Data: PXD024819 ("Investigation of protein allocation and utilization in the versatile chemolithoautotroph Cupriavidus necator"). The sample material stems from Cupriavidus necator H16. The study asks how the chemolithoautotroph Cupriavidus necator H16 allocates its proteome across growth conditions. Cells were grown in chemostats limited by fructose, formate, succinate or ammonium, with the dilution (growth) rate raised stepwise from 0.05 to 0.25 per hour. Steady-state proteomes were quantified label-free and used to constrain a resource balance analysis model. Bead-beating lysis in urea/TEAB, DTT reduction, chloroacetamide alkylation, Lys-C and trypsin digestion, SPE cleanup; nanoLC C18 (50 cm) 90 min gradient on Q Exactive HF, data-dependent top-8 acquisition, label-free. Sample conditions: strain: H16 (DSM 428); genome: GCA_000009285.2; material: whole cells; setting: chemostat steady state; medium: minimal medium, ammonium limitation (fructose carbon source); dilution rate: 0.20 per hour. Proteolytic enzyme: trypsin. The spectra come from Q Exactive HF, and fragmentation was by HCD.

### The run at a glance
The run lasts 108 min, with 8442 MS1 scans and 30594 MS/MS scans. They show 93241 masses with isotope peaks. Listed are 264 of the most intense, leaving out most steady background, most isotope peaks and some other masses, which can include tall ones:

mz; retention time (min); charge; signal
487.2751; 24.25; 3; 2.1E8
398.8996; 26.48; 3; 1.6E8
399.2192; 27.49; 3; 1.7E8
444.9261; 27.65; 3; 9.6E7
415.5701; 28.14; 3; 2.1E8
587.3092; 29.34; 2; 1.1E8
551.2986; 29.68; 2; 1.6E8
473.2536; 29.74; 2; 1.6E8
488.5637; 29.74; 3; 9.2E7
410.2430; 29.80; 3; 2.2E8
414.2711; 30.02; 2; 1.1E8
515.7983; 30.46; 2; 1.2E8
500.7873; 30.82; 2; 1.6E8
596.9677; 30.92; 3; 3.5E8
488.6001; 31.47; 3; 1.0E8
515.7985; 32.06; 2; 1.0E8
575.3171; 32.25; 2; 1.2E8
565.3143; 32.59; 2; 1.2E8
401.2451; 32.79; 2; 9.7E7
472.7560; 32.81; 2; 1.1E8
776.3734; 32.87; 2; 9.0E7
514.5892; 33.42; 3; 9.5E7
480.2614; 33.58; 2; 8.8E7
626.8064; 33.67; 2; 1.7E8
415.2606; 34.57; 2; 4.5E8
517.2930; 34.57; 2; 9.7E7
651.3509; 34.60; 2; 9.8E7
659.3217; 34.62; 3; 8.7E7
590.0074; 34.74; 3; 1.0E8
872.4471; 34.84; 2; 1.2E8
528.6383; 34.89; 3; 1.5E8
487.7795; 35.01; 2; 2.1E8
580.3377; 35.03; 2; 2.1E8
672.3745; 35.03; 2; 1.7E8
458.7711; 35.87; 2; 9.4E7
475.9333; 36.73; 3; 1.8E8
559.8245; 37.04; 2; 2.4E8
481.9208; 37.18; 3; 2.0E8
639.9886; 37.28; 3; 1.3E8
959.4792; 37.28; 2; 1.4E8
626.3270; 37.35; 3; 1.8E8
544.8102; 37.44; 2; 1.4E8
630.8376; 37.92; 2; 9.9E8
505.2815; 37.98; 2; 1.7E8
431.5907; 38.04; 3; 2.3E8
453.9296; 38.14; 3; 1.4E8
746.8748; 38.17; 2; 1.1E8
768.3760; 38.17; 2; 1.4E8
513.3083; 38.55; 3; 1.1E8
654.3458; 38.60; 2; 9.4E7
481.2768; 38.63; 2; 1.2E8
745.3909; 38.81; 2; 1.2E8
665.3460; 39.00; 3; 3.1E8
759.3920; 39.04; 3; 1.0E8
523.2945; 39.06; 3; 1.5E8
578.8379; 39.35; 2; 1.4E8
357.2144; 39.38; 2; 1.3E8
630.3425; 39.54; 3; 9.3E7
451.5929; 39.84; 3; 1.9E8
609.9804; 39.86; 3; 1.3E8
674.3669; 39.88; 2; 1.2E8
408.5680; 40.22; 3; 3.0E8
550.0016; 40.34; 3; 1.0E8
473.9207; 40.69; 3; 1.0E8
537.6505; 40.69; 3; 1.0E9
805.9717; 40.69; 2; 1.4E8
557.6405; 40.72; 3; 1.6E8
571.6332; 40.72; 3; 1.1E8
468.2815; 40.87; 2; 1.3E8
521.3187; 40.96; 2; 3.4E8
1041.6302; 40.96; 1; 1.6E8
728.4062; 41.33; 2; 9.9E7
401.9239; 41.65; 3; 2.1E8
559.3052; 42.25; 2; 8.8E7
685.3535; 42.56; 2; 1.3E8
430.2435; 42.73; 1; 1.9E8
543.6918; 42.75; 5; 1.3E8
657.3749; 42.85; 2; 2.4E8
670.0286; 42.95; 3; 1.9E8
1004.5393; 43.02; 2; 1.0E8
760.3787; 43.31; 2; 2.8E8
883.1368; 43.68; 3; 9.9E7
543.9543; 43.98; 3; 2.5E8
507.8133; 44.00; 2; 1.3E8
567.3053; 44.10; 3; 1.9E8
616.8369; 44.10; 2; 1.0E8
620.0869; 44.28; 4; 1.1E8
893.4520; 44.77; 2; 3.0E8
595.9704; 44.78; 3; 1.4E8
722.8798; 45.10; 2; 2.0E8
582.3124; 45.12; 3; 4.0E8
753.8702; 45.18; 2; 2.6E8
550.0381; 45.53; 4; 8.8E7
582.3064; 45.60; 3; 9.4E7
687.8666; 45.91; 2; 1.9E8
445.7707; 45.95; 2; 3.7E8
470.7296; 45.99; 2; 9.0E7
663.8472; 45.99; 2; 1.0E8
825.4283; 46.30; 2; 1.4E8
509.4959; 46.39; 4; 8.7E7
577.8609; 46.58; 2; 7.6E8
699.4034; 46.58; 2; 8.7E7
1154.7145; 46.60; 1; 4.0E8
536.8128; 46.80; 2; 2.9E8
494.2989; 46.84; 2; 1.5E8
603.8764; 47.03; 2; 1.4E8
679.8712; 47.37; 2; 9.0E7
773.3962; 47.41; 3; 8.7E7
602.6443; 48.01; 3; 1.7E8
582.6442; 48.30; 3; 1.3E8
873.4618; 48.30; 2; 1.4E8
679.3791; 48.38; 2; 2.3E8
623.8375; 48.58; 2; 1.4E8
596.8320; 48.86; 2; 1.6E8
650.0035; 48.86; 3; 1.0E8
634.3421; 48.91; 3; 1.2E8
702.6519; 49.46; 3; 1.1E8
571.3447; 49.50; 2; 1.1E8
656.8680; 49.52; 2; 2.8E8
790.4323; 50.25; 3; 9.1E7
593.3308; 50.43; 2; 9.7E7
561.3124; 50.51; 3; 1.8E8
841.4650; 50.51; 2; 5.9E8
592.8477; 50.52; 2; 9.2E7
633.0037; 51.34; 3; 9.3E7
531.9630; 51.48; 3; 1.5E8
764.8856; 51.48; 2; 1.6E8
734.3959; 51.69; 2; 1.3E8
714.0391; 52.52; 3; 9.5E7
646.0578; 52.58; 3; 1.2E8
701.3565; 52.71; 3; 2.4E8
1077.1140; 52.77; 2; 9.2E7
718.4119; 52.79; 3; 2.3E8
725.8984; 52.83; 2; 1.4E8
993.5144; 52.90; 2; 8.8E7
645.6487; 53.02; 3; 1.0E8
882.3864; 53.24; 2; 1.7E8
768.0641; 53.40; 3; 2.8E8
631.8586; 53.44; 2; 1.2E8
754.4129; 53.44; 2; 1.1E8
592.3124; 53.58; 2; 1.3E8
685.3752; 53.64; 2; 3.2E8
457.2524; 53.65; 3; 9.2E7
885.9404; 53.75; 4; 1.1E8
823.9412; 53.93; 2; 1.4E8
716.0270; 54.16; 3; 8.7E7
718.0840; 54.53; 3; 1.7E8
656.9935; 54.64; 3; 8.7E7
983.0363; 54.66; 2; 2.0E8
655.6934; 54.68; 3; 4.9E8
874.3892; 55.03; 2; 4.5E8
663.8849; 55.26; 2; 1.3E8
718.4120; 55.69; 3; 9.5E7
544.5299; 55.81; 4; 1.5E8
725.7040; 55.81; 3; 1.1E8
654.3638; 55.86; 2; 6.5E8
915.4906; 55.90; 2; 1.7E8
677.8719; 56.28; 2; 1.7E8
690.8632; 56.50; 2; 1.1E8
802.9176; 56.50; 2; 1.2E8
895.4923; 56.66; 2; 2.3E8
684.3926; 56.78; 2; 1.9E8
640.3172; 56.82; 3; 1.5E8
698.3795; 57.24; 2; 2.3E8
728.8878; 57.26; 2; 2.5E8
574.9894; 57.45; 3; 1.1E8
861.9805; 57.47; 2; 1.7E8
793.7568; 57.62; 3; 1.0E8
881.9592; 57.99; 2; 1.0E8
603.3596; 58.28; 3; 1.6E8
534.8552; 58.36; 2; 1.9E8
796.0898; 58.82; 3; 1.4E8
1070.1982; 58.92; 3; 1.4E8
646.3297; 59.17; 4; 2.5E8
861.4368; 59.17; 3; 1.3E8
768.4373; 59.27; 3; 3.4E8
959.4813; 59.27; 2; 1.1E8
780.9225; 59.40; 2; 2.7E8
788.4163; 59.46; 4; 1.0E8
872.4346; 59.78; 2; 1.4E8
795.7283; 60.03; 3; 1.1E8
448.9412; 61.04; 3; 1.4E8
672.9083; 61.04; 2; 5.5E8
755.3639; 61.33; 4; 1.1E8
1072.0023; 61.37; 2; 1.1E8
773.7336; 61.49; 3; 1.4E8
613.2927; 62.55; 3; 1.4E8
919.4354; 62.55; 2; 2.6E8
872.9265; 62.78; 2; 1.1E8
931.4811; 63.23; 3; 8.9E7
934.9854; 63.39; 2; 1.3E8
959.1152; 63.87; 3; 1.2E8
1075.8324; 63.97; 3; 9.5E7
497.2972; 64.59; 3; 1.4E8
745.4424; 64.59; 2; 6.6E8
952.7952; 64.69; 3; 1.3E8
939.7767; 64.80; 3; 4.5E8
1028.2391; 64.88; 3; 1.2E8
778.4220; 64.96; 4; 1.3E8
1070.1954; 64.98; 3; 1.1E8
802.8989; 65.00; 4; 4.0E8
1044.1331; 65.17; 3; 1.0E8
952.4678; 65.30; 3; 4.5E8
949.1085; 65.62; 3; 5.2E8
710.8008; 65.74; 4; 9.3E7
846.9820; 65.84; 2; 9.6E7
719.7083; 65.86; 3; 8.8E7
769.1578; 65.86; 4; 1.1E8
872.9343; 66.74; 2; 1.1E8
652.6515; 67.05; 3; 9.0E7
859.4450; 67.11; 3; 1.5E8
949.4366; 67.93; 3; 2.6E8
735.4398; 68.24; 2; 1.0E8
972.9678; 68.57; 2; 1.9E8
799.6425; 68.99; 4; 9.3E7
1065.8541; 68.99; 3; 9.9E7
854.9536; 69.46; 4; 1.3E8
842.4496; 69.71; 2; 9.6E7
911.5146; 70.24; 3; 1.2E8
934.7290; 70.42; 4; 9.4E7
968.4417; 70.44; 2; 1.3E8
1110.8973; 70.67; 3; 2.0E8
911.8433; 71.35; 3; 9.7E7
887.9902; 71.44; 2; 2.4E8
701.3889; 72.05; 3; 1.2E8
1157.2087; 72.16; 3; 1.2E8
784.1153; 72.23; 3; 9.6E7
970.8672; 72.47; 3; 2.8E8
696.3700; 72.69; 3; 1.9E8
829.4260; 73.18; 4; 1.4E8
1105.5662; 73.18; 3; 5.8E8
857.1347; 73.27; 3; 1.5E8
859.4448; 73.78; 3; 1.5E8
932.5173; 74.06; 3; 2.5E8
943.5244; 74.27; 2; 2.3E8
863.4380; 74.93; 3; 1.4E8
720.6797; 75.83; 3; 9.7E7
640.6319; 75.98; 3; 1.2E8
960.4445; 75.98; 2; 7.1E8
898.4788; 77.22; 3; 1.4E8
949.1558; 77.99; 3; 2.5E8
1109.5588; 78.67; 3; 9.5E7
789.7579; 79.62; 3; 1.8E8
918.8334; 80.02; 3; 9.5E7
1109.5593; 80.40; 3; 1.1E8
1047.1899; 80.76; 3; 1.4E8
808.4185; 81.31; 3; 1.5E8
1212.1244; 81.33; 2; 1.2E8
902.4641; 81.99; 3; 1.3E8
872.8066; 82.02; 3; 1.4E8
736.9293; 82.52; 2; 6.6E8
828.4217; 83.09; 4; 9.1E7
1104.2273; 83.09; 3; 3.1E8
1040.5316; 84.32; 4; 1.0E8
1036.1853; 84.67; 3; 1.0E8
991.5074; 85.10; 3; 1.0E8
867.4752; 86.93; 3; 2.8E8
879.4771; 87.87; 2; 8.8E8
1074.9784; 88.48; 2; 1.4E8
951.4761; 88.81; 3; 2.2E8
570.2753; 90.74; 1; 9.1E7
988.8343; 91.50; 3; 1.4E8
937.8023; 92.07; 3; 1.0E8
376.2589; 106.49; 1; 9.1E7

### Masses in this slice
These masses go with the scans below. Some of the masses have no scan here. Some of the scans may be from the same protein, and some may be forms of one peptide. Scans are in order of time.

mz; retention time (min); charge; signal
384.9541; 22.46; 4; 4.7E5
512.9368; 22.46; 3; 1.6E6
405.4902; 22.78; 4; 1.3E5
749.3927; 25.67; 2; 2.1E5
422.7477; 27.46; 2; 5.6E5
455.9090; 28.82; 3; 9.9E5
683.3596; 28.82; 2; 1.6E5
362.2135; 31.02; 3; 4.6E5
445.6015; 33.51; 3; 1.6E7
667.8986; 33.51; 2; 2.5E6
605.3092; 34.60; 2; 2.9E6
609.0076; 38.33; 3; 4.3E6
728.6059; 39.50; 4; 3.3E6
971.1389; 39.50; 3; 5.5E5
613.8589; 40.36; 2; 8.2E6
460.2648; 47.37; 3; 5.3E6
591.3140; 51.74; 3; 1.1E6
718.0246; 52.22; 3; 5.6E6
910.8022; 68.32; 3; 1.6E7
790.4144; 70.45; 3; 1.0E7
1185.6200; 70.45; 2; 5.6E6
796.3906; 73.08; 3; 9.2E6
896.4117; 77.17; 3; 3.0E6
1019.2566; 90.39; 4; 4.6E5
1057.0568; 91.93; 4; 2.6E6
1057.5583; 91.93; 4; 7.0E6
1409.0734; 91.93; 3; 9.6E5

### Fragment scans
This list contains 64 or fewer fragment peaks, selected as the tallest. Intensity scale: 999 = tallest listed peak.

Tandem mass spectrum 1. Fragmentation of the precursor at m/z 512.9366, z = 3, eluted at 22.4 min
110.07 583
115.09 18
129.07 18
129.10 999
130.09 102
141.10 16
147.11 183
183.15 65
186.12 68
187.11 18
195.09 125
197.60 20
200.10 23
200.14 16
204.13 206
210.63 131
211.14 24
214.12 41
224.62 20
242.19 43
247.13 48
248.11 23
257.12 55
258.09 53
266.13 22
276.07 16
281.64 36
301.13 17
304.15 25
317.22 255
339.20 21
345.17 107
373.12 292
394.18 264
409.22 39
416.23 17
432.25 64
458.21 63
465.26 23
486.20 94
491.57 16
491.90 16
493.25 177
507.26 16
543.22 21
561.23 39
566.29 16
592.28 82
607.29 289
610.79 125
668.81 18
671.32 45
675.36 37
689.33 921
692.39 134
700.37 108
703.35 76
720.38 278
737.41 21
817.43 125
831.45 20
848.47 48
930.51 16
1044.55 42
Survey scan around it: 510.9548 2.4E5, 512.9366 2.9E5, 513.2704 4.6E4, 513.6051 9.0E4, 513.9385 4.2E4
Proposed sequence: HGAQVNLKPC[Carbamidomethyl]DLGK, confident
Assignments:
147.11  y1
204.13  y2
317.22  y3
432.25  y4
592.28  y5
689.33  y6
345.17  y6²⁺
817.43  y7
409.22  y7²⁺
930.51  y8
1044.55  y9
700.37  y13²⁺
195.09  b2
266.13  b3
394.18  b4
197.60  b4²⁺
493.25  b5
247.13  b5²⁺
607.29  b6
304.15  b6²⁺
720.38  b7
848.47  b8
610.79  b11²⁺
129.10  y1-H2O
130.09  y1-NH3
186.12  y2-H2O
187.11  y2-NH3
671.32  y6-H2O
248.11  b3-H2O
703.35  b7-NH3
831.45  b8-NH3
416.23  b8-NH3²⁺
465.26  a5
692.39  a7
507.26  precursor-NH3³⁺
129.07  int(GA)
200.10  int(AQ)
214.12  int(VN)
242.19  int(LK)
257.12  int(GAQ)
258.09  int(PC[Carbamidomethyl])
276.07  int(C[Carbamidomethyl]D)
373.12  int(PC[Carbamidomethyl]D)
486.20  int(PC[Carbamidomethyl]DL)
543.22  int(PC[Carbamidomethyl]DLG)
110.07  imm H

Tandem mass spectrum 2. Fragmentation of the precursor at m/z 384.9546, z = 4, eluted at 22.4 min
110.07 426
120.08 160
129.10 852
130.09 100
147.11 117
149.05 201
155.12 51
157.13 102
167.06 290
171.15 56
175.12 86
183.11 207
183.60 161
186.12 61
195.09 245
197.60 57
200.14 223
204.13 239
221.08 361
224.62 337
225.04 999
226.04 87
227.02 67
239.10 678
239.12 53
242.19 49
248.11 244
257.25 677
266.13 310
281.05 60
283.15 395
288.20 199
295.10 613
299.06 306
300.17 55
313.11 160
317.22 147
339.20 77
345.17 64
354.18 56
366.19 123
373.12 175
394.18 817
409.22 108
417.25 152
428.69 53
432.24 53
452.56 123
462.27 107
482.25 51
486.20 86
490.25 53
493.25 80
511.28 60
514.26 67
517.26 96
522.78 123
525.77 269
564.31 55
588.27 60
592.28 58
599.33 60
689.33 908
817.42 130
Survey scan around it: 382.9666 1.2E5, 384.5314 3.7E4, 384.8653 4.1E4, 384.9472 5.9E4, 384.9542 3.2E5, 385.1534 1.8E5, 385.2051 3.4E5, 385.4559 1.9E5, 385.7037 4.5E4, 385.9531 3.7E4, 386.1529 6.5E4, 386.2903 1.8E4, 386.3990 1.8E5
The same neutral mass as scan 1, at another charge and at about the same time. Shared peaks include scan 1's y2, y3, y4, y5, y6, y6²⁺, y7 and y7²⁺.
Proposed sequence: HGAQVNLKPC[Carbamidomethyl]DLGK, confident
Assignments:
147.11  y1
204.13  y2
317.22  y3
432.24  y4
592.28  y5
689.33  y6
345.17  y6²⁺
817.42  y7
409.22  y7²⁺
522.78  y9²⁺
195.09  b2
266.13  b3
394.18  b4
197.60  b4²⁺
493.25  b5
129.10  y1-H2O
130.09  y1-NH3
186.12  y2-H2O
514.26  y9-NH3²⁺
248.11  b3-H2O
366.19  a4
373.12  int(PC[Carbamidomethyl]D)
486.20  int(PC[Carbamidomethyl]DL)
110.07  imm H

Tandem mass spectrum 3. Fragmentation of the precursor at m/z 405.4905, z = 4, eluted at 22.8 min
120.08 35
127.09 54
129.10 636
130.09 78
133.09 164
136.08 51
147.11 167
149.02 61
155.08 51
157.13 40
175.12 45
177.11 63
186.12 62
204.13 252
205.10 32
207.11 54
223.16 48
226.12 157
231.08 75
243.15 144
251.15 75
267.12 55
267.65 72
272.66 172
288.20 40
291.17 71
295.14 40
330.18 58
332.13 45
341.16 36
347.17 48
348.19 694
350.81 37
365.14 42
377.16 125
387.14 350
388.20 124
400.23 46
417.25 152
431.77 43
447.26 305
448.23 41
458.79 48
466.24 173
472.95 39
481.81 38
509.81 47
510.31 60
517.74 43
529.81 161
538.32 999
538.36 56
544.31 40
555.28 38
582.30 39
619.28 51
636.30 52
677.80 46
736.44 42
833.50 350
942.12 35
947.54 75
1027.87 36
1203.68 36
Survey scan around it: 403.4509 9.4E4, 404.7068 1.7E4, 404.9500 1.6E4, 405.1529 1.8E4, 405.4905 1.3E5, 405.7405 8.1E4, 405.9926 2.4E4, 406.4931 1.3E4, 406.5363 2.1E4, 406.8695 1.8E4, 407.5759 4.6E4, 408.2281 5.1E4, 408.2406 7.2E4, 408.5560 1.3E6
Proposed sequence: KNPPLRVGVGGPVGSGK, confident
Assignments:
147.11  y1
204.13  y2
291.17  y3
348.19  y4
447.26  y5
544.31  y6
272.66  y6²⁺
243.15  b2
431.77  b8²⁺
509.81  b10²⁺
538.32  b11²⁺
129.10  y1-H2O
130.09  y1-NH3
186.12  y2-H2O
330.18  y4-H2O
226.12  b2-NH3
529.81  b11-NH3²⁺
127.09  int(GP-CO)
155.08  int(GP)
510.31  b10²⁺ 13C

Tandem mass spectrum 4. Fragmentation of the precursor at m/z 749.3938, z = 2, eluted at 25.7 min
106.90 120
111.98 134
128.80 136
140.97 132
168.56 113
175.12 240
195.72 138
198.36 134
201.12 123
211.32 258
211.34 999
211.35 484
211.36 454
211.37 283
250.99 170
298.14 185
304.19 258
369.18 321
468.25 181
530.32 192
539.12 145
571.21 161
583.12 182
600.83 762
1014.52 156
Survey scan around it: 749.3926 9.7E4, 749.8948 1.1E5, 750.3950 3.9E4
Proposed sequence: unassigned

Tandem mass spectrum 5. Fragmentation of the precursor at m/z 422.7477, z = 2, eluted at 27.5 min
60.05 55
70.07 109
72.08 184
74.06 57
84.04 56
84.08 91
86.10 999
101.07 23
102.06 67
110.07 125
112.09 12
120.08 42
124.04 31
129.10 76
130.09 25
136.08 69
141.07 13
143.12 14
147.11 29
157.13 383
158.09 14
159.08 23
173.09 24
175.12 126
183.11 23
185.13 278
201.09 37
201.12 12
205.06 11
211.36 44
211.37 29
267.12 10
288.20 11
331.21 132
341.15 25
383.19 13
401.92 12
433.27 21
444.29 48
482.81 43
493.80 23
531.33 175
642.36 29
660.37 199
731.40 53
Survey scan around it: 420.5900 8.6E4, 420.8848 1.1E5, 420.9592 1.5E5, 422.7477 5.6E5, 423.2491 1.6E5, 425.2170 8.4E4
Proposed sequence: LAESLGVR, confident
Assignments:
175.12  y1
331.21  y3
444.29  y4
531.33  y5
660.37  y6
731.40  y7
185.13  b2
158.09  y1-NH3
642.36  y6-H2O
383.19  b4-H2O
157.13  a2
173.09  int(AE-CO)
183.11  int(SL-H2O)
201.09  int(AE)
201.12  int(SL)
60.05  imm S
72.08  imm V
84.04  imm E-H2O
86.10  imm L/I
102.06  imm E
112.09  imm R-NH3

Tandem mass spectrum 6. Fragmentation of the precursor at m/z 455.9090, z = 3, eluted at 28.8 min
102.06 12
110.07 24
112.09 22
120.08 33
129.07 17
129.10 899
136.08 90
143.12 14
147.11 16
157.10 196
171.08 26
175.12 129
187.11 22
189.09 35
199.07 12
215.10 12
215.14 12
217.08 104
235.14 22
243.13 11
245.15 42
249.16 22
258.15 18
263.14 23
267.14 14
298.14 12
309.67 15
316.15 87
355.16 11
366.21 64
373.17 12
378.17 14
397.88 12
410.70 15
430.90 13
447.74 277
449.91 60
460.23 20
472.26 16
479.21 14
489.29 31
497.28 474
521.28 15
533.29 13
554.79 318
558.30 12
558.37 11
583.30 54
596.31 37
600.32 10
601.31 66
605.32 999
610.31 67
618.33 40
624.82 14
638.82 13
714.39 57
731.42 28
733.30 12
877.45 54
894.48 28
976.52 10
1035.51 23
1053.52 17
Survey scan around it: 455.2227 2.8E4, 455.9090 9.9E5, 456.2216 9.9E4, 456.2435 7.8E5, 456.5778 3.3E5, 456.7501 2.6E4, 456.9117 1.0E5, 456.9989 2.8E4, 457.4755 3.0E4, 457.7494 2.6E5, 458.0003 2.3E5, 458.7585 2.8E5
Proposed sequence: GVTDVYIESARR, confident
Assignments:
175.12  y1
489.29  y4
245.15  y4²⁺
618.33  y5
309.67  y5²⁺
731.42  y6
366.21  y6²⁺
894.48  y7
447.74  y7²⁺
497.28  y8²⁺
554.79  y9²⁺
605.32  y10²⁺
157.10  b2
258.15  b3
373.17  b4
596.31  b11²⁺
472.26  y4-NH3
600.32  y5-H2O
601.31  y5-NH3
714.39  y6-NH3
877.45  y7-NH3
976.52  y8-NH3
355.16  b4-H2O
129.10  a2
449.91  precursor-H2O³⁺
187.11  int(DV-CO)
189.09  int(TD-CO)
199.07  int(TD-H2O)
215.10  int(DV)
215.14  int(IE-CO)
217.08  int(TD)
235.14  int(VY-CO)
243.13  int(IE)
263.14  int(VY)
298.14  int(VTD-H2O)
316.15  int(VTD)
378.17  int(DVY)
479.21  int(TDVY)
102.06  imm E
112.09  imm R-NH3
136.08  imm Y

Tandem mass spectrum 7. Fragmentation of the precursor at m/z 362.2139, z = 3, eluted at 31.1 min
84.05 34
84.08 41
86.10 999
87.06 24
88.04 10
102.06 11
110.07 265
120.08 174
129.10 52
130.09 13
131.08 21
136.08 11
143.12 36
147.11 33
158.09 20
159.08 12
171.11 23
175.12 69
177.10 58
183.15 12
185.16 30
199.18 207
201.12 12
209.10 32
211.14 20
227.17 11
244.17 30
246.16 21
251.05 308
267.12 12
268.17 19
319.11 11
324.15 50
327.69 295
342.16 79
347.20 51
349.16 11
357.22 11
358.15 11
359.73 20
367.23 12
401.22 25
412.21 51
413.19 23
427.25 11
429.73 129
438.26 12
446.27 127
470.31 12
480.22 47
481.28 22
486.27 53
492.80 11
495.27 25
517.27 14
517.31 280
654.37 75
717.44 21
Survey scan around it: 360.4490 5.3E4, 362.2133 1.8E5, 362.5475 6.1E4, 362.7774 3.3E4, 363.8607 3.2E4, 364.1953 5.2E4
Proposed sequence: LIGFHAVTAR, confident
Assignments:
175.12  y1
246.16  y2
347.20  y3
446.27  y4
517.31  y5
654.37  y6
327.69  y6²⁺
401.22  y7²⁺
429.73  y8²⁺
486.27  y9²⁺
227.17  b2
158.09  y1-NH3
199.18  a2
143.12  int(IG-CO)
171.11  int(IG)
201.12  int(VT)
209.10  int(HA)
342.16  int(GFH)
413.19  int(GFHA)
86.10  imm L/I
110.07  imm H
120.08  imm F

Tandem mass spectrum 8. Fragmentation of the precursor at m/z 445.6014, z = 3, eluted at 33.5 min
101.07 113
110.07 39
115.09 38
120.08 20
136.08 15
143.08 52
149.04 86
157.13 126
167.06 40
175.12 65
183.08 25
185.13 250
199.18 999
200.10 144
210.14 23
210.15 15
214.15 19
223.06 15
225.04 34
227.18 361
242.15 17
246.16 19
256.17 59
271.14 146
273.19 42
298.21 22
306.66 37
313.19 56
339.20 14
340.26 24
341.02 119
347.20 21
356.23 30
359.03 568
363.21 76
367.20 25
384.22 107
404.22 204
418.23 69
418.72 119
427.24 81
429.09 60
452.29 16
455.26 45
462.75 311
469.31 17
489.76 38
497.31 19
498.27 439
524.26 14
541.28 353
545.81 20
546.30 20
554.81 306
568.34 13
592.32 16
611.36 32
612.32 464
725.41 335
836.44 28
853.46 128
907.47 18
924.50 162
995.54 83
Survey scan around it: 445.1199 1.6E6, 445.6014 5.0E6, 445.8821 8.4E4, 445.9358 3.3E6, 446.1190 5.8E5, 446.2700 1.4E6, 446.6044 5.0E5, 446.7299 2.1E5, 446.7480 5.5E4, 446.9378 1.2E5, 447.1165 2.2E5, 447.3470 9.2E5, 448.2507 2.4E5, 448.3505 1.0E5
Proposed sequence: LIIAAQLAHGTAR, confident
Assignments:
175.12  y1
246.16  y2
347.20  y3
404.22  y4
541.28  y5
612.32  y6
306.66  y6²⁺
725.41  y7
363.21  y7²⁺
853.46  y8
427.24  y8²⁺
924.50  y9
462.75  y9²⁺
995.54  y10
498.27  y10²⁺
554.81  y11²⁺
611.36  y12²⁺
227.18  b2
340.26  b3
524.26  y5-NH3
836.44  y8-NH3
418.23  y8-H2O²⁺
418.72  y8-NH3²⁺
907.47  y9-NH3
489.76  y10-NH3²⁺
545.81  y11-H2O²⁺
546.30  y11-NH3²⁺
199.18  a2
115.09  int(AA-CO)
143.08  int(AA)
157.13  int(IA-CO)
185.13  int(IA)
200.10  int(AQ)
214.15  int(QL-CO)
242.15  int(QL)
256.17  int(IAA)
271.14  int(AAQ)
298.21  int(IIA)
313.19  int(AQL)
384.22  int(IAAQ)
101.07  imm Q
110.07  imm H

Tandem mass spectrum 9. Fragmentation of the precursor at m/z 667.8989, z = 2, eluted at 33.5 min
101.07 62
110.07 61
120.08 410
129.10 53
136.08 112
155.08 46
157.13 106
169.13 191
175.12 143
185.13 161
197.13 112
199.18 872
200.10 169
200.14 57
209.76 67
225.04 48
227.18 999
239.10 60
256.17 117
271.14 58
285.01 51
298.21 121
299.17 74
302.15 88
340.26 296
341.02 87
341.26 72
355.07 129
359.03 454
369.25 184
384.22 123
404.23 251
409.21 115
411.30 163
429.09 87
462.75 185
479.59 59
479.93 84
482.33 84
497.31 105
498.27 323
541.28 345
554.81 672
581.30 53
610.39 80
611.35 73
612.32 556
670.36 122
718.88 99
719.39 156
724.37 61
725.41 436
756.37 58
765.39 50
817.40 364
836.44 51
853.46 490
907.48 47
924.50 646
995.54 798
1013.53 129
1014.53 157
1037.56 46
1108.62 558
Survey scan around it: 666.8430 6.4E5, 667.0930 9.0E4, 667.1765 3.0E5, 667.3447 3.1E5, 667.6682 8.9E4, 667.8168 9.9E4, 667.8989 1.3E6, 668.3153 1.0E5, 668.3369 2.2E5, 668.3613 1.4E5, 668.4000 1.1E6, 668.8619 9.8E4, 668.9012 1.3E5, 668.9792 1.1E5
Same neutral mass as scan 8, in a different charge state and at about the same time. Shared peaks include scan 8's y7, y8, y9, y9²⁺, y10, y10²⁺, y11²⁺ and y12²⁺.
Proposed sequence: LIIAAQLAHGTAR, confident
Assignments:
175.12  y1
404.23  y4
541.28  y5
612.32  y6
725.41  y7
853.46  y8
924.50  y9
462.75  y9²⁺
995.54  y10
498.27  y10²⁺
1108.62  y11
554.81  y11²⁺
611.35  y12²⁺
227.18  b2
340.26  b3
411.30  b4
482.33  b5
610.39  b6
836.44  y8-NH3
907.48  y9-NH3
199.18  a2
157.13  int(IA-CO)
185.13  int(IA)
200.10  int(AQ)
256.17  int(IAA)
271.14  int(AAQ)
298.21  int(IIA)
369.25  int(IIAA)
384.22  int(IAAQ)
101.07  imm Q
110.07  imm H

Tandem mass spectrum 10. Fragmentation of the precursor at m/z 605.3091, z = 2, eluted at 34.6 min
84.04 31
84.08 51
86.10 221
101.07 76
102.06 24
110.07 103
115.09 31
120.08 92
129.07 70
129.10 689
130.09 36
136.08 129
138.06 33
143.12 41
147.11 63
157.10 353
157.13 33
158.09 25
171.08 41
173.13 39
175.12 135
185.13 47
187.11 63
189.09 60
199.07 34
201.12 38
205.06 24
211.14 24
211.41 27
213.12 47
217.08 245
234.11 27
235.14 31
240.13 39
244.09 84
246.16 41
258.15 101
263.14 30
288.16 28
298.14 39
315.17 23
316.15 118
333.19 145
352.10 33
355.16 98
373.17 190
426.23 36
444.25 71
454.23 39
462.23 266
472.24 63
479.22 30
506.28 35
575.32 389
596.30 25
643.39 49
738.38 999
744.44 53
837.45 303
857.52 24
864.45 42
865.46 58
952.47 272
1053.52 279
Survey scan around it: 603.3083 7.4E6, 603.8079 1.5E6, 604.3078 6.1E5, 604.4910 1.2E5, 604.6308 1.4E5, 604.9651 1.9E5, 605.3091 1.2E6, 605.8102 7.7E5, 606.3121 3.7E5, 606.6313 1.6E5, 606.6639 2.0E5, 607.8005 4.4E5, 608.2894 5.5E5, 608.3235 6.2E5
Compared with scan 6, the neutral mass is about 156.10 Da lighter. Recurring here: that scan's b2, b3, b4 and y1. Shifted by that mass: that scan's y4 to 333.19 (y3 here), y5 to 462.23 (y4 here), y6 to 575.32 (y5 here), y7 to 738.38 (y6 here).
Proposed sequence: GVTDVYIESAR, confident
Assignments:
175.12  y1
246.16  y2
333.19  y3
462.23  y4
575.32  y5
738.38  y6
837.45  y7
952.47  y8
1053.52  y9
157.10  b2
258.15  b3
373.17  b4
472.24  b5
158.09  y1-NH3
240.13  b3-H2O
355.16  b4-H2O
454.23  b5-H2O
129.10  a2
444.25  a5
596.30  precursor-H2O²⁺
173.13  int(VT-CO)
189.09  int(TD-CO)
199.07  int(TD-H2O)
201.12  int(VT)
217.08  int(TD)
235.14  int(VY-CO)
263.14  int(VY)
298.14  int(VTD-H2O)
316.15  int(VTD)
479.22  int(TDVY)
84.04  imm E-H2O
86.10  imm L/I
102.06  imm E
136.08  imm Y

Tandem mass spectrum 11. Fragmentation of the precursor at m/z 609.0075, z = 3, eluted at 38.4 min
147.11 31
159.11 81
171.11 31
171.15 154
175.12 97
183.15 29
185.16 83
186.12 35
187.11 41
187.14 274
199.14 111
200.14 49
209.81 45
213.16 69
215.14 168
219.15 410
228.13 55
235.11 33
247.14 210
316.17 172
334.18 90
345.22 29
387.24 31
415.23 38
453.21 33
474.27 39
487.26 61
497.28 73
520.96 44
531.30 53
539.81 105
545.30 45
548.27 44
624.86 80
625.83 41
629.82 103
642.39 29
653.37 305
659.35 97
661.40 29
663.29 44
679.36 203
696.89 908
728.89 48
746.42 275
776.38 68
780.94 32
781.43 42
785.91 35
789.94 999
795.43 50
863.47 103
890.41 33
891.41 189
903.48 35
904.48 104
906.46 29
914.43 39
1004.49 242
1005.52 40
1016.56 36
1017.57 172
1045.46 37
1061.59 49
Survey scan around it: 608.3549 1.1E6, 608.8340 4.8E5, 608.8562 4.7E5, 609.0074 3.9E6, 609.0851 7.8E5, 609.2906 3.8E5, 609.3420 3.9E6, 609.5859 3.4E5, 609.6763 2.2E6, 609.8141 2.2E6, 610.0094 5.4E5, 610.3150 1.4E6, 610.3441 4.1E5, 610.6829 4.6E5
Proposed sequence: VFSVSGGLPLSQRPPQR, confident
Assignments:
175.12  y1
497.28  y4
539.81  y9²⁺
624.86  y11²⁺
696.89  y13²⁺
746.42  y14²⁺
789.94  y15²⁺
863.47  y16²⁺
247.14  b2
334.18  b3
1061.59  y9-NH3
531.30  y9-NH3²⁺
780.94  y15-H2O²⁺
316.17  b3-H2O
415.23  b4-H2O
219.15  a2
159.11  int(SV-CO)
171.11  int(GL)
187.11  int(SV)
228.13  int(GGL)
235.11  int(FS)
781.43  y15-H2O²⁺ 13C

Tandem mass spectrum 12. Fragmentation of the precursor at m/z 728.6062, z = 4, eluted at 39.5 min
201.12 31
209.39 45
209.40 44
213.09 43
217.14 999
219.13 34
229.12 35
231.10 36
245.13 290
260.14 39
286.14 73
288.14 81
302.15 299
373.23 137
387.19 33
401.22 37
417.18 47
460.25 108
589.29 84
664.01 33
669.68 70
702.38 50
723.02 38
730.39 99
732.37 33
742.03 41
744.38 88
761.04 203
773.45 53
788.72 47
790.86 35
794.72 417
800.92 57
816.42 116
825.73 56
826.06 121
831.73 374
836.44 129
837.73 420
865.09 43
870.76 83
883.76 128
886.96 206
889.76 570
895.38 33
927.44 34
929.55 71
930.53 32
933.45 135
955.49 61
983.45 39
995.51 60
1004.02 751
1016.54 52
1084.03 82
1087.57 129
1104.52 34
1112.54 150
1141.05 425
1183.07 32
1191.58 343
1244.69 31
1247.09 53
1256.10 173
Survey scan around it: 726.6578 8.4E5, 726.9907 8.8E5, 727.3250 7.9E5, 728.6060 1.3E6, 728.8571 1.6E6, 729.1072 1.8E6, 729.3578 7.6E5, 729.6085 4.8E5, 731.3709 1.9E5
Proposed sequence: IMGVETGGC[Carbamidomethyl]PHTAIREDASINLEAVDR, confident
Assignments:
460.25  y4
589.29  y5
702.38  y6
816.42  y7
1016.54  y9
1087.57  y10
744.38  y13²⁺
800.92  y14²⁺
836.44  y15²⁺
886.96  y16²⁺
955.49  y17²⁺
1004.02  y18²⁺
669.68  y18³⁺
1084.03  y19²⁺
723.02  y19³⁺
1112.54  y20²⁺
742.03  y20³⁺
1141.05  y21²⁺
761.04  y21³⁺
1191.58  y22²⁺
794.72  y22³⁺
1256.10  y23²⁺
837.73  y23³⁺
870.76  y24³⁺
889.76  y25³⁺
933.45  y26³⁺
245.13  b2
302.15  b3
401.22  b4
995.51  y18-NH3²⁺
1247.09  y23-H2O²⁺
217.14  a2
373.23  a4
201.12  int(SI)
213.09  int(ET-H2O)
229.12  int(VE)
231.10  int(ET)
286.14  int(GVE)
288.14  int(MGV)
387.19  int(GVET)
417.18  int(MGVE)

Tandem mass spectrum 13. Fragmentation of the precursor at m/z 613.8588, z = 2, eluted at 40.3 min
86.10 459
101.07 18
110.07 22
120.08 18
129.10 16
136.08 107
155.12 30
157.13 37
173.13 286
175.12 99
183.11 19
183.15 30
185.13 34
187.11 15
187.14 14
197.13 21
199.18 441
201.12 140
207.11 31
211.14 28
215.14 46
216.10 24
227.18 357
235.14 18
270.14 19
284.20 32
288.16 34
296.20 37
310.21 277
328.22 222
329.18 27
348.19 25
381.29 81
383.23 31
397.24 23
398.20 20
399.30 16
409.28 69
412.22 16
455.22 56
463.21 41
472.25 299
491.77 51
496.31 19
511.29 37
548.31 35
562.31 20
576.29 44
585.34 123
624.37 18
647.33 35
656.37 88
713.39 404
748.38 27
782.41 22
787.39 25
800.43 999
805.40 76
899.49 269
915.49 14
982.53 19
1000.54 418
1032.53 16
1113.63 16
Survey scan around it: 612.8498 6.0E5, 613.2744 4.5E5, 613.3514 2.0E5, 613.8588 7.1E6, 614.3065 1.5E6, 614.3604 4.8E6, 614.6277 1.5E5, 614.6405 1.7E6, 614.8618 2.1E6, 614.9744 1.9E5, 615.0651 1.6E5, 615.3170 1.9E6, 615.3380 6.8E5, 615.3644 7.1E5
Proposed sequence: LLTVSGALPAER, confident
Assignments:
175.12  y1
472.25  y4
585.34  y5
656.37  y6
713.39  y7
800.43  y8
899.49  y9
1000.54  y10
1113.63  y11
227.18  b2
328.22  b3
455.22  y4-NH3
348.19  y7-H2O²⁺
782.41  y8-H2O
982.53  y10-H2O
491.77  y10-H2O²⁺
548.31  y11-H2O²⁺
310.21  b3-H2O
409.28  b4-H2O
496.31  b5-H2O
624.37  b7-H2O
199.18  a2
173.13  int(TV-CO)
183.11  int(TV-H2O)
183.15  int(LP-CO)
187.11  int(VS)
187.14  int(LT-CO)
197.13  int(LT-H2O)
201.12  int(TV)
211.14  int(LP)
215.14  int(LT)
216.10  int(SGA)
270.14  int(TVS-H2O)
288.16  int(TVS)
329.18  int(SGAL)
86.10  imm L/I
Likely also present: IAYVTGGM[Oxidation]GGIGTAIC[Carbamidomethyl]QR, charge 3, m/z 614.31; its peaks: b2 185.13, y3 463.21, y4 576.29, y5 647.33, y6 748.38, y7 805.40, y10 1032.53

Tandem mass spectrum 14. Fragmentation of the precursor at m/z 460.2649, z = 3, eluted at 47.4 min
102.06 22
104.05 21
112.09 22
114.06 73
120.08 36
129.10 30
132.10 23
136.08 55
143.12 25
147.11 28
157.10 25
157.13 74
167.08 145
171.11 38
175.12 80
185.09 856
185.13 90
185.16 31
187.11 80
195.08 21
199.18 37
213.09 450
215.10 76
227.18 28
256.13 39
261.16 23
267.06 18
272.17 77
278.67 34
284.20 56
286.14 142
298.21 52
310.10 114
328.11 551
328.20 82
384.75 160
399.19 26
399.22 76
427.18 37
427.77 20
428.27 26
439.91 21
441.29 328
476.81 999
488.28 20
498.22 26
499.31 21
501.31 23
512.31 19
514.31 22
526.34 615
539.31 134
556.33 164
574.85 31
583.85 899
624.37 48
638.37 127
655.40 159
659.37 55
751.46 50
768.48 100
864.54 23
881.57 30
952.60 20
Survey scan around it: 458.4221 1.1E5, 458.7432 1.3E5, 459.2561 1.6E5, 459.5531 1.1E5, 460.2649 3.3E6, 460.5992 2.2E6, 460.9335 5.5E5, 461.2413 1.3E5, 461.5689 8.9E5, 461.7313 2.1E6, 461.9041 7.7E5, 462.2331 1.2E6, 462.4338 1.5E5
Proposed sequence: unidentified

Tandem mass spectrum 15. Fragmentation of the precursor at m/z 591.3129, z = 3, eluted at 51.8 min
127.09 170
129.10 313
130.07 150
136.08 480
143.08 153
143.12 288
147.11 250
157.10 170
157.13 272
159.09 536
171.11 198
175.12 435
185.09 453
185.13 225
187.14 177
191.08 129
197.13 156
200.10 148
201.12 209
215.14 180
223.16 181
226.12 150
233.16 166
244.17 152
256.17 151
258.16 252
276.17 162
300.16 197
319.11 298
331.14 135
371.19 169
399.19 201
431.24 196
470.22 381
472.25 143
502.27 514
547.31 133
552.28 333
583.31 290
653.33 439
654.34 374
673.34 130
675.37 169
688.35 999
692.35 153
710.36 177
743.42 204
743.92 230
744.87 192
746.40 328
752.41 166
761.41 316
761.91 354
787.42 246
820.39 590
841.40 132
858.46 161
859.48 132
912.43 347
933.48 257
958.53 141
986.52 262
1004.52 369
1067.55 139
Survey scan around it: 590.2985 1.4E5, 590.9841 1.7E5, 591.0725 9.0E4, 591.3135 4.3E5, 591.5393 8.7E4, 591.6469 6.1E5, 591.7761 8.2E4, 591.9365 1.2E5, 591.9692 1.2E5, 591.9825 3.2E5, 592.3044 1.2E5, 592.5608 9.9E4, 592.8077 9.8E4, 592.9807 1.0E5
Proposed sequence: AMQLTGAIGAAVWAQQR, confident
Assignments:
175.12  y1
431.24  y3
502.27  y4
688.35  y5
787.42  y6
858.46  y7
986.52  y9
331.14  b3
673.34  b7
1067.55  b12-NH3
200.10  int(GAA)
159.09  imm W

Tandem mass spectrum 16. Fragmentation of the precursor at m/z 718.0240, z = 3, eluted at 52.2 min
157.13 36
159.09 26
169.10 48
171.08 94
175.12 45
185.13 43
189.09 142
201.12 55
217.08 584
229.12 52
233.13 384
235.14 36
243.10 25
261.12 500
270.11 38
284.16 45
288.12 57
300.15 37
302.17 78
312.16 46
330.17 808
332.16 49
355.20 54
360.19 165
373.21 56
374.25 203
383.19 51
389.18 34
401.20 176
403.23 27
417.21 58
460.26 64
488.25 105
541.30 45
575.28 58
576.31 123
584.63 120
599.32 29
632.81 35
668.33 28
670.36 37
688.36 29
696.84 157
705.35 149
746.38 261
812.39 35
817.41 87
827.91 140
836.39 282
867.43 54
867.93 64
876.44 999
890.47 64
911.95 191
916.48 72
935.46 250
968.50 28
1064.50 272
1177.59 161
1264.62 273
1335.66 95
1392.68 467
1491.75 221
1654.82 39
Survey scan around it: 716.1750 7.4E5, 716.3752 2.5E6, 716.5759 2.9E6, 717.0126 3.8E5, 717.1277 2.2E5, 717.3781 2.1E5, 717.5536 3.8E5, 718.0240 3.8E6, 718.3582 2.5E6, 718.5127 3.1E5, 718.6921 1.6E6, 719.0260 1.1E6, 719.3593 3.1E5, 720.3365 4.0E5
Proposed sequence: TDLAPYVGASLEVMESDARK, confident
Assignments:
374.25  y3
576.31  y5
705.35  y6
836.39  y7
935.46  y8
1064.50  y9
1177.59  y10
1264.62  y11
632.81  y11²⁺
1335.66  y12
668.33  y12²⁺
1392.68  y13
696.84  y13²⁺
1491.75  y14
746.38  y14²⁺
1654.82  y15
827.91  y15²⁺
876.44  y16²⁺
911.95  y17²⁺
968.50  y18²⁺
217.08  b2
330.17  b3
401.20  b4
817.41  b8
867.43  y16-H2O²⁺
867.93  y16-NH3²⁺
312.16  b3-H2O
383.19  b4-H2O
189.09  a2
302.17  a3
373.21  a4
157.13  int(LA-CO)
169.10  int(AP)
185.13  int(LA)
201.12  int(SL)
229.12  int(DL)
233.13  int(PY-CO)
261.12  int(PY)
300.15  int(DLA)
332.16  int(APY)
360.19  int(PYV)
417.21  int(PYVG)
488.25  int(PYVGA)
575.28  int(PYVGAS)

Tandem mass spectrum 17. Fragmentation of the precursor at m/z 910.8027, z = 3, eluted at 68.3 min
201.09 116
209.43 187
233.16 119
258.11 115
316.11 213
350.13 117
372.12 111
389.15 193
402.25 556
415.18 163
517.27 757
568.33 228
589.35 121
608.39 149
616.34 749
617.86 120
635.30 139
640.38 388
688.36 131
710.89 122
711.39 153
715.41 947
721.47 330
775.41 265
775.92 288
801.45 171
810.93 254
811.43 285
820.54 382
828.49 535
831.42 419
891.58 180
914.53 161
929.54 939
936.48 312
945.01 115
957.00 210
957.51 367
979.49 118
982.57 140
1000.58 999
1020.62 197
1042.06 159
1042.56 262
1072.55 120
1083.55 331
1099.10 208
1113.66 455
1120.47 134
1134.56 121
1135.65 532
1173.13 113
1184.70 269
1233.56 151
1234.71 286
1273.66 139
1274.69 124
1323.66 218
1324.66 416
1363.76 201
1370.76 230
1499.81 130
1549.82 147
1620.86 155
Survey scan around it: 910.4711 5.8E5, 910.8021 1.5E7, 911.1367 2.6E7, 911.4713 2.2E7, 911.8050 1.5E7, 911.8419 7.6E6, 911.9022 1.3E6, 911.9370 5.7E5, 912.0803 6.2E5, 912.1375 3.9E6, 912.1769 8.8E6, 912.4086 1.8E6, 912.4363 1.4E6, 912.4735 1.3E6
Proposed sequence: WSDFLGLPLHLQPTFFPVSGDAASK, tentative
Assignments:
635.30  y7
831.42  y9
1323.66  y13
389.15  b3
1083.55  b19-NH3²⁺

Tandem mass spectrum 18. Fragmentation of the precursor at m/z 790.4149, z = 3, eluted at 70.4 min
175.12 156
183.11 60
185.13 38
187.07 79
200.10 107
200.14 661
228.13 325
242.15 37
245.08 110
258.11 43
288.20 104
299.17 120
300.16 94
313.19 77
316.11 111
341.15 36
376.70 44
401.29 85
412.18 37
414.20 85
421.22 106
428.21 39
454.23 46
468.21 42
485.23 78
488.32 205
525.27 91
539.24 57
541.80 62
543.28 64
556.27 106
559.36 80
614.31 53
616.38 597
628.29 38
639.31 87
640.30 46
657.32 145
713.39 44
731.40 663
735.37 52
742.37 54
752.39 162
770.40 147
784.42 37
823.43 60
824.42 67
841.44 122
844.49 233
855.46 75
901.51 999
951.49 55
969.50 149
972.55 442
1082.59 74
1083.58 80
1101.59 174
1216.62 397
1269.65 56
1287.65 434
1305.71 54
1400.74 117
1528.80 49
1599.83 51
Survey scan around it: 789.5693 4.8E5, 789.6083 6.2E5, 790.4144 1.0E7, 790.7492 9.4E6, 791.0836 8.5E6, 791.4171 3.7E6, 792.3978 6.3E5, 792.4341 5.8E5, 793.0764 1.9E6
Proposed sequence: NIADAATLAQIADEAGLDGASLLR, confident
Assignments:
175.12  y1
288.20  y2
401.29  y3
488.32  y4
559.36  y5
616.38  y6
731.40  y7
844.49  y8
901.51  y9
972.55  y10
1101.59  y11
1216.62  y12
1287.65  y13
1400.74  y14
1528.80  y15
1599.83  y16
228.13  b2
299.17  b3
414.20  b4
485.23  b5
556.27  b6
657.32  b7
770.40  b8
841.44  b9
969.50  b10
1082.59  b11
713.39  y7-H2O
1083.58  y11-H2O
1269.65  y13-H2O
468.21  b5-NH3
539.24  b6-NH3
639.31  b7-H2O
640.30  b7-NH3
752.39  b8-H2O
823.43  b9-H2O
824.42  b9-NH3
951.49  b10-H2O
200.14  a2
185.13  int(IA)
187.07  int(AD)
200.10  int(AQ)
242.15  int(QI)
245.08  int(DE)
258.11  int(ADA)
300.16  int(IAD)
313.19  int(LAQ)
316.11  int(ADE)
428.21  int(QIAD)

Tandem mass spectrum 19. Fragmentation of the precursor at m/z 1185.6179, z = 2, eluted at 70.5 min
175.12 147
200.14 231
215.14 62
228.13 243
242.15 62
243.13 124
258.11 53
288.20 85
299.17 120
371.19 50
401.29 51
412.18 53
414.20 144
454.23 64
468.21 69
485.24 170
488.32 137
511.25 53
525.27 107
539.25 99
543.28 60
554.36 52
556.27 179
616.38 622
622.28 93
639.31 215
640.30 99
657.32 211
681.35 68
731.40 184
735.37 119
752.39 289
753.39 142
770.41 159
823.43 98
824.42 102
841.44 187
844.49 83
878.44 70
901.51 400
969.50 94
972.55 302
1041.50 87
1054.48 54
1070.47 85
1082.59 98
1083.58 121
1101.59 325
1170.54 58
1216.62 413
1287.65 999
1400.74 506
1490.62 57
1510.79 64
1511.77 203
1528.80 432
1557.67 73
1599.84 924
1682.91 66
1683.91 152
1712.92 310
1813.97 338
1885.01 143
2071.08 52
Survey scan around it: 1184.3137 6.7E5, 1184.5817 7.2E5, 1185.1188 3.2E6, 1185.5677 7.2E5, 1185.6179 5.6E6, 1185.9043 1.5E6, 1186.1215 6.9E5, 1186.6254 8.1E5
Proposed sequence: NIADAATLAQIADEAGLDGASLLR at M+1, confident
Assignments:
175.12  y1
288.20  y2
401.29  y3
488.32  y4
616.38  y6
731.40  y7
844.49  y8
901.51  y9
972.55  y10
1101.59  y11
1216.62  y12
1287.65  y13
1400.74  y14
1528.80  y15
1599.84  y16
1712.92  y17
1813.97  y18
1885.01  y19
2071.08  y21
228.13  b2
299.17  b3
414.20  b4
485.24  b5
556.27  b6
657.32  b7
770.41  b8
841.44  b9
969.50  b10
1082.59  b11
1083.58  y11-H2O
1510.79  y15-H2O
1511.77  y15-NH3
468.21  b5-NH3
539.25  b6-NH3
639.31  b7-H2O
640.30  b7-NH3
752.39  b8-H2O
823.43  b9-H2O
824.42  b9-NH3
200.14  a2
215.14  int(TL)
242.15  int(QI)
258.11  int(ADA)
371.19  int(IADA)

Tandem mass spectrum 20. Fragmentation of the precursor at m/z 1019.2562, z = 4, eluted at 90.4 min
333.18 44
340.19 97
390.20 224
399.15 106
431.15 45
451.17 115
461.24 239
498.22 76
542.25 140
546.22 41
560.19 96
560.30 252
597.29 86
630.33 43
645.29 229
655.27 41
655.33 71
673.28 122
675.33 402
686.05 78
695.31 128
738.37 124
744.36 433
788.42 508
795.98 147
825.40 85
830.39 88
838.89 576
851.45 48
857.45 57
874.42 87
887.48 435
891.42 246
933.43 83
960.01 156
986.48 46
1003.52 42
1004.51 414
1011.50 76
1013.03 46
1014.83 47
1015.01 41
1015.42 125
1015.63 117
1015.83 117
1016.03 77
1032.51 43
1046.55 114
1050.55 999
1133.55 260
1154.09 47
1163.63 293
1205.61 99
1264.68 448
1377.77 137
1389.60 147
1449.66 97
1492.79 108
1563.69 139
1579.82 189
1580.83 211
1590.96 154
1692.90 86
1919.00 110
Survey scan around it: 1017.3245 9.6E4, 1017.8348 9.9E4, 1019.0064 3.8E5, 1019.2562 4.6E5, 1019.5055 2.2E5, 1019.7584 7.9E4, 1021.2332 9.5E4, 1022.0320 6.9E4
Proposed sequence: FPDADVVFIESGGDNLAATFSPELSDLTIYVIDVAGGEK at M+2, confident
Assignments:
333.18  y3
390.20  y4
461.24  y5
560.30  y6
675.33  y7
788.42  y8
887.48  y9
1050.55  y10
1163.63  y11
1264.68  y12
1377.77  y13
1492.79  y14
1579.82  y15
1692.90  y16
1919.00  y18
960.01  y18²⁺
1003.52  y19²⁺
546.22  b5
645.29  b6
744.36  b7
891.42  b8
1004.51  b9
1133.55  b10
1449.66  b14
1563.69  b15
1154.09  y22-H2O²⁺
340.19  int(PEL)
399.15  int(PDAD)
498.22  int(PDADV)
542.25  int(PELSD)
597.29  int(PDADVV)
655.33  int(PELSDL)
1580.83  y15 13C

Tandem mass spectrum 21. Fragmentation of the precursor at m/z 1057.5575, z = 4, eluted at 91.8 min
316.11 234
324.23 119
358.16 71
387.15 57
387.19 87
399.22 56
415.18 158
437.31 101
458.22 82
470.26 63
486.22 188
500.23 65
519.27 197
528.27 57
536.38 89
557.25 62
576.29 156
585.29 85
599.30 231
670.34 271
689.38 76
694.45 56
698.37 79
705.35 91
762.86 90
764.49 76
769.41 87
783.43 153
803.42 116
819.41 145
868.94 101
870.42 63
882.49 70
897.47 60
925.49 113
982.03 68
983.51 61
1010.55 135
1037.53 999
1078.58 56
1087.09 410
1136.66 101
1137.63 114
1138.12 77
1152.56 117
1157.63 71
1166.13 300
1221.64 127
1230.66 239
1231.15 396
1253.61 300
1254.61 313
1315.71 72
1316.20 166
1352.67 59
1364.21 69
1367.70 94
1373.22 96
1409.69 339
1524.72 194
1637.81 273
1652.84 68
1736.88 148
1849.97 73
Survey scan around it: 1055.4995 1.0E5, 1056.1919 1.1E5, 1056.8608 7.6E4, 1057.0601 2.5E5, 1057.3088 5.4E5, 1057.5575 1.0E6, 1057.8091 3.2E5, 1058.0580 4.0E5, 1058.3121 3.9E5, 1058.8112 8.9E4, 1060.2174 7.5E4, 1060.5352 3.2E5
Proposed sequence: AEDVALALNLDELLDGIEGTPLLLVLDGVTDPHNLGAC[Carbamidomethyl]LR at M+2, confident
Assignments:
519.27  y4
576.29  y5
689.38  y6
803.42  y7
1037.53  y9
1152.56  y10
1253.61  y11
1352.67  y12
1409.69  y13
705.35  y13²⁺
1524.72  y14
762.86  y14²⁺
1637.81  y15
819.41  y15²⁺
1736.88  y16
868.94  y16²⁺
1849.97  y17
925.49  y17²⁺
982.03  y18²⁺
1087.09  y20²⁺
1166.13  y22²⁺
1230.66  y23²⁺
1315.71  y25²⁺
1373.22  y26²⁺
316.11  b3
415.18  b4
486.22  b5
599.30  b6
670.34  b7
783.43  b8
897.47  b9
1010.55  b10
1254.61  b12
1367.70  b13
1652.84  b16
1078.58  y20-NH3²⁺
1221.64  y23-H2O²⁺
1364.21  y26-H2O²⁺
387.19  a4
458.22  a5
324.23  int(PLL)
358.16  int(LDE)
399.22  int(DVAL)
437.31  int(PLLL)
536.38  int(PLLLV)
1231.15  y23²⁺ 13C
1316.20  y25²⁺ 13C

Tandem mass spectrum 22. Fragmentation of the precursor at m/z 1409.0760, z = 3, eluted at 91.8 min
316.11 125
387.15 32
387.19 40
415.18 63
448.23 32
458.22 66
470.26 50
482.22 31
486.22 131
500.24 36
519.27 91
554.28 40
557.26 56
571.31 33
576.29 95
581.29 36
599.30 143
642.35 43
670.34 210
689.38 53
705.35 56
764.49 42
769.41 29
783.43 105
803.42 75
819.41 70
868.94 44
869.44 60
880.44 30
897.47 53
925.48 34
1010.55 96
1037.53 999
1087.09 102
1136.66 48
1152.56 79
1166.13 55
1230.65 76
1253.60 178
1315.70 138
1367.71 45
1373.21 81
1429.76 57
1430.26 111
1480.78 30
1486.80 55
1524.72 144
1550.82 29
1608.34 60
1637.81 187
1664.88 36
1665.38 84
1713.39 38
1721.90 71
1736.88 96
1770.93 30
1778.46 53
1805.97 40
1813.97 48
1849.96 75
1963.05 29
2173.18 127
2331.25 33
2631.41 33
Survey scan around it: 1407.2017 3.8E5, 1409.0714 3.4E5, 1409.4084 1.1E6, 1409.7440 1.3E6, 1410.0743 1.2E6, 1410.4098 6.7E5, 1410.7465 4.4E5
Proposed sequence: AEDVALALNLDELLDGIEGTPLLLVLDGVTDPHNLGAC[Carbamidomethyl]LR, confident
Assignments:
448.23  y3
519.27  y4
576.29  y5
689.38  y6
803.42  y7
1037.53  y9
1152.56  y10
1253.60  y11
705.35  y13²⁺
1524.72  y14
1637.81  y15
819.41  y15²⁺
1736.88  y16
868.94  y16²⁺
1849.96  y17
925.48  y17²⁺
1963.05  y18
2173.18  y20
1087.09  y20²⁺
2331.25  y22
1166.13  y22²⁺
1230.65  y23²⁺
1315.70  y25²⁺
1373.21  y26²⁺
1429.76  y27²⁺
1550.82  y29²⁺
1608.34  y30²⁺
1664.88  y31²⁺
1721.90  y32²⁺
1778.46  y33²⁺
1813.97  y34²⁺
316.11  b3
415.18  b4
486.22  b5
599.30  b6
670.34  b7
783.43  b8
897.47  b9
1010.55  b10
1367.71  b13
1480.78  b14
1713.39  y32-NH3²⁺
581.29  b6-H2O
880.44  b9-NH3
387.19  a4
458.22  a5
642.35  a7
869.44  y16²⁺ 13C
1430.26  y27²⁺ 13C
1665.38  y31²⁺ 13C

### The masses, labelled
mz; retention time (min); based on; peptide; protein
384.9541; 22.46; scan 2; HGAQVNLKPC[Carbamidomethyl]DLGK; 2-hydroxychromene-2-carboxylate isomerase (Q0K712)
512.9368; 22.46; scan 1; HGAQVNLKPC[Carbamidomethyl]DLGK; 2-hydroxychromene-2-carboxylate isomerase (Q0K712)
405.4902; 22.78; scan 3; KNPPLRVGVGGPVGSGK; ureG
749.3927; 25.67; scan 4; not assigned; -
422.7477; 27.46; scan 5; LAESLGVR; spoU
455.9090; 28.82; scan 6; GVTDVYIESARR; spoU
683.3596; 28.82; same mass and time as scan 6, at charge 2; GVTDVYIESARR; spoU
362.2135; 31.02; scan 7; LIGFHAVTAR; spoU
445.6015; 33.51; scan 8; LIIAAQLAHGTAR; 2-hydroxychromene-2-carboxylate isomerase (Q0K712)
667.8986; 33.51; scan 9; LIIAAQLAHGTAR; 2-hydroxychromene-2-carboxylate isomerase (Q0K712)
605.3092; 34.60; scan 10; GVTDVYIESAR; spoU
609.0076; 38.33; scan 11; VFSVSGGLPLSQRPPQR; 2-hydroxychromene-2-carboxylate isomerase (Q0K712)
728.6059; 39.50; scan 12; IMGVETGGC[Carbamidomethyl]PHTAIREDASINLEAVDR; ureG
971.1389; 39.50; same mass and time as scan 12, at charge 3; IMGVETGGC[Carbamidomethyl]PHTAIREDASINLEAVDR; ureG
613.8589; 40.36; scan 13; LLTVSGALPAER; ureG
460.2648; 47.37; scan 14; not assigned; -
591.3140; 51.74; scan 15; AMQLTGAIGAAVWAQQR; 2-hydroxychromene-2-carboxylate isomerase (Q0K712)
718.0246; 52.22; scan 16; TDLAPYVGASLEVMESDARK; ureG
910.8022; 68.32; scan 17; WSDFLGLPLHLQPTFFPVSGDAASK (uncertain); 2-hydroxychromene-2-carboxylate isomerase (Q0K712), if the peptide is right
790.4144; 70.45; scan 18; NIADAATLAQIADEAGLDGASLLR; 2-hydroxychromene-2-carboxylate isomerase (Q0K712)
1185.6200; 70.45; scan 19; NIADAATLAQIADEAGLDGASLLR at M+1; 2-hydroxychromene-2-carboxylate isomerase (Q0K712)
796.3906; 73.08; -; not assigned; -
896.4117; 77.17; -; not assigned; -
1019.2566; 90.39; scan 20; FPDADVVFIESGGDNLAATFSPELSDLTIYVIDVAGGEK at M+2; ureG
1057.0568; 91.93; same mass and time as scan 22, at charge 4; AEDVALALNLDELLDGIEGTPLLLVLDGVTDPHNLGAC[Carbamidomethyl]LR; spoU
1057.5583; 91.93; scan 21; AEDVALALNLDELLDGIEGTPLLLVLDGVTDPHNLGAC[Carbamidomethyl]LR at M+2; spoU
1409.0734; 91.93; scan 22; AEDVALALNLDELLDGIEGTPLLLVLDGVTDPHNLGAC[Carbamidomethyl]LR; spoU

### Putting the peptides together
- Scans 1, 2, 8, 9, 11, 15, 18 and 19: 5 peptides of 2-hydroxychromene-2-carboxylate isomerase (H16_A3134, Q0K712). These scans cover residues 30-60 and 96-149 of its 201 residues. Scan 17 may belong here too.
- Scans 3, 12, 13, 16 and 20: 5 peptides of Urease accessory protein UreG (ureG, Q0KCP3). These scans cover residues 8-24, 56-94, 99-137 and 157-176 of its 209 residues.
- Scans 5, 6, 7, 10, 21 and 22: 5 peptides of 23S rRNA (guanosine-2'-O-)-methyltransferase RlmB (spoU, Q0K977). These scans cover residues 7-16, 23-34, 44-51 and 76-115 of its 247 residues.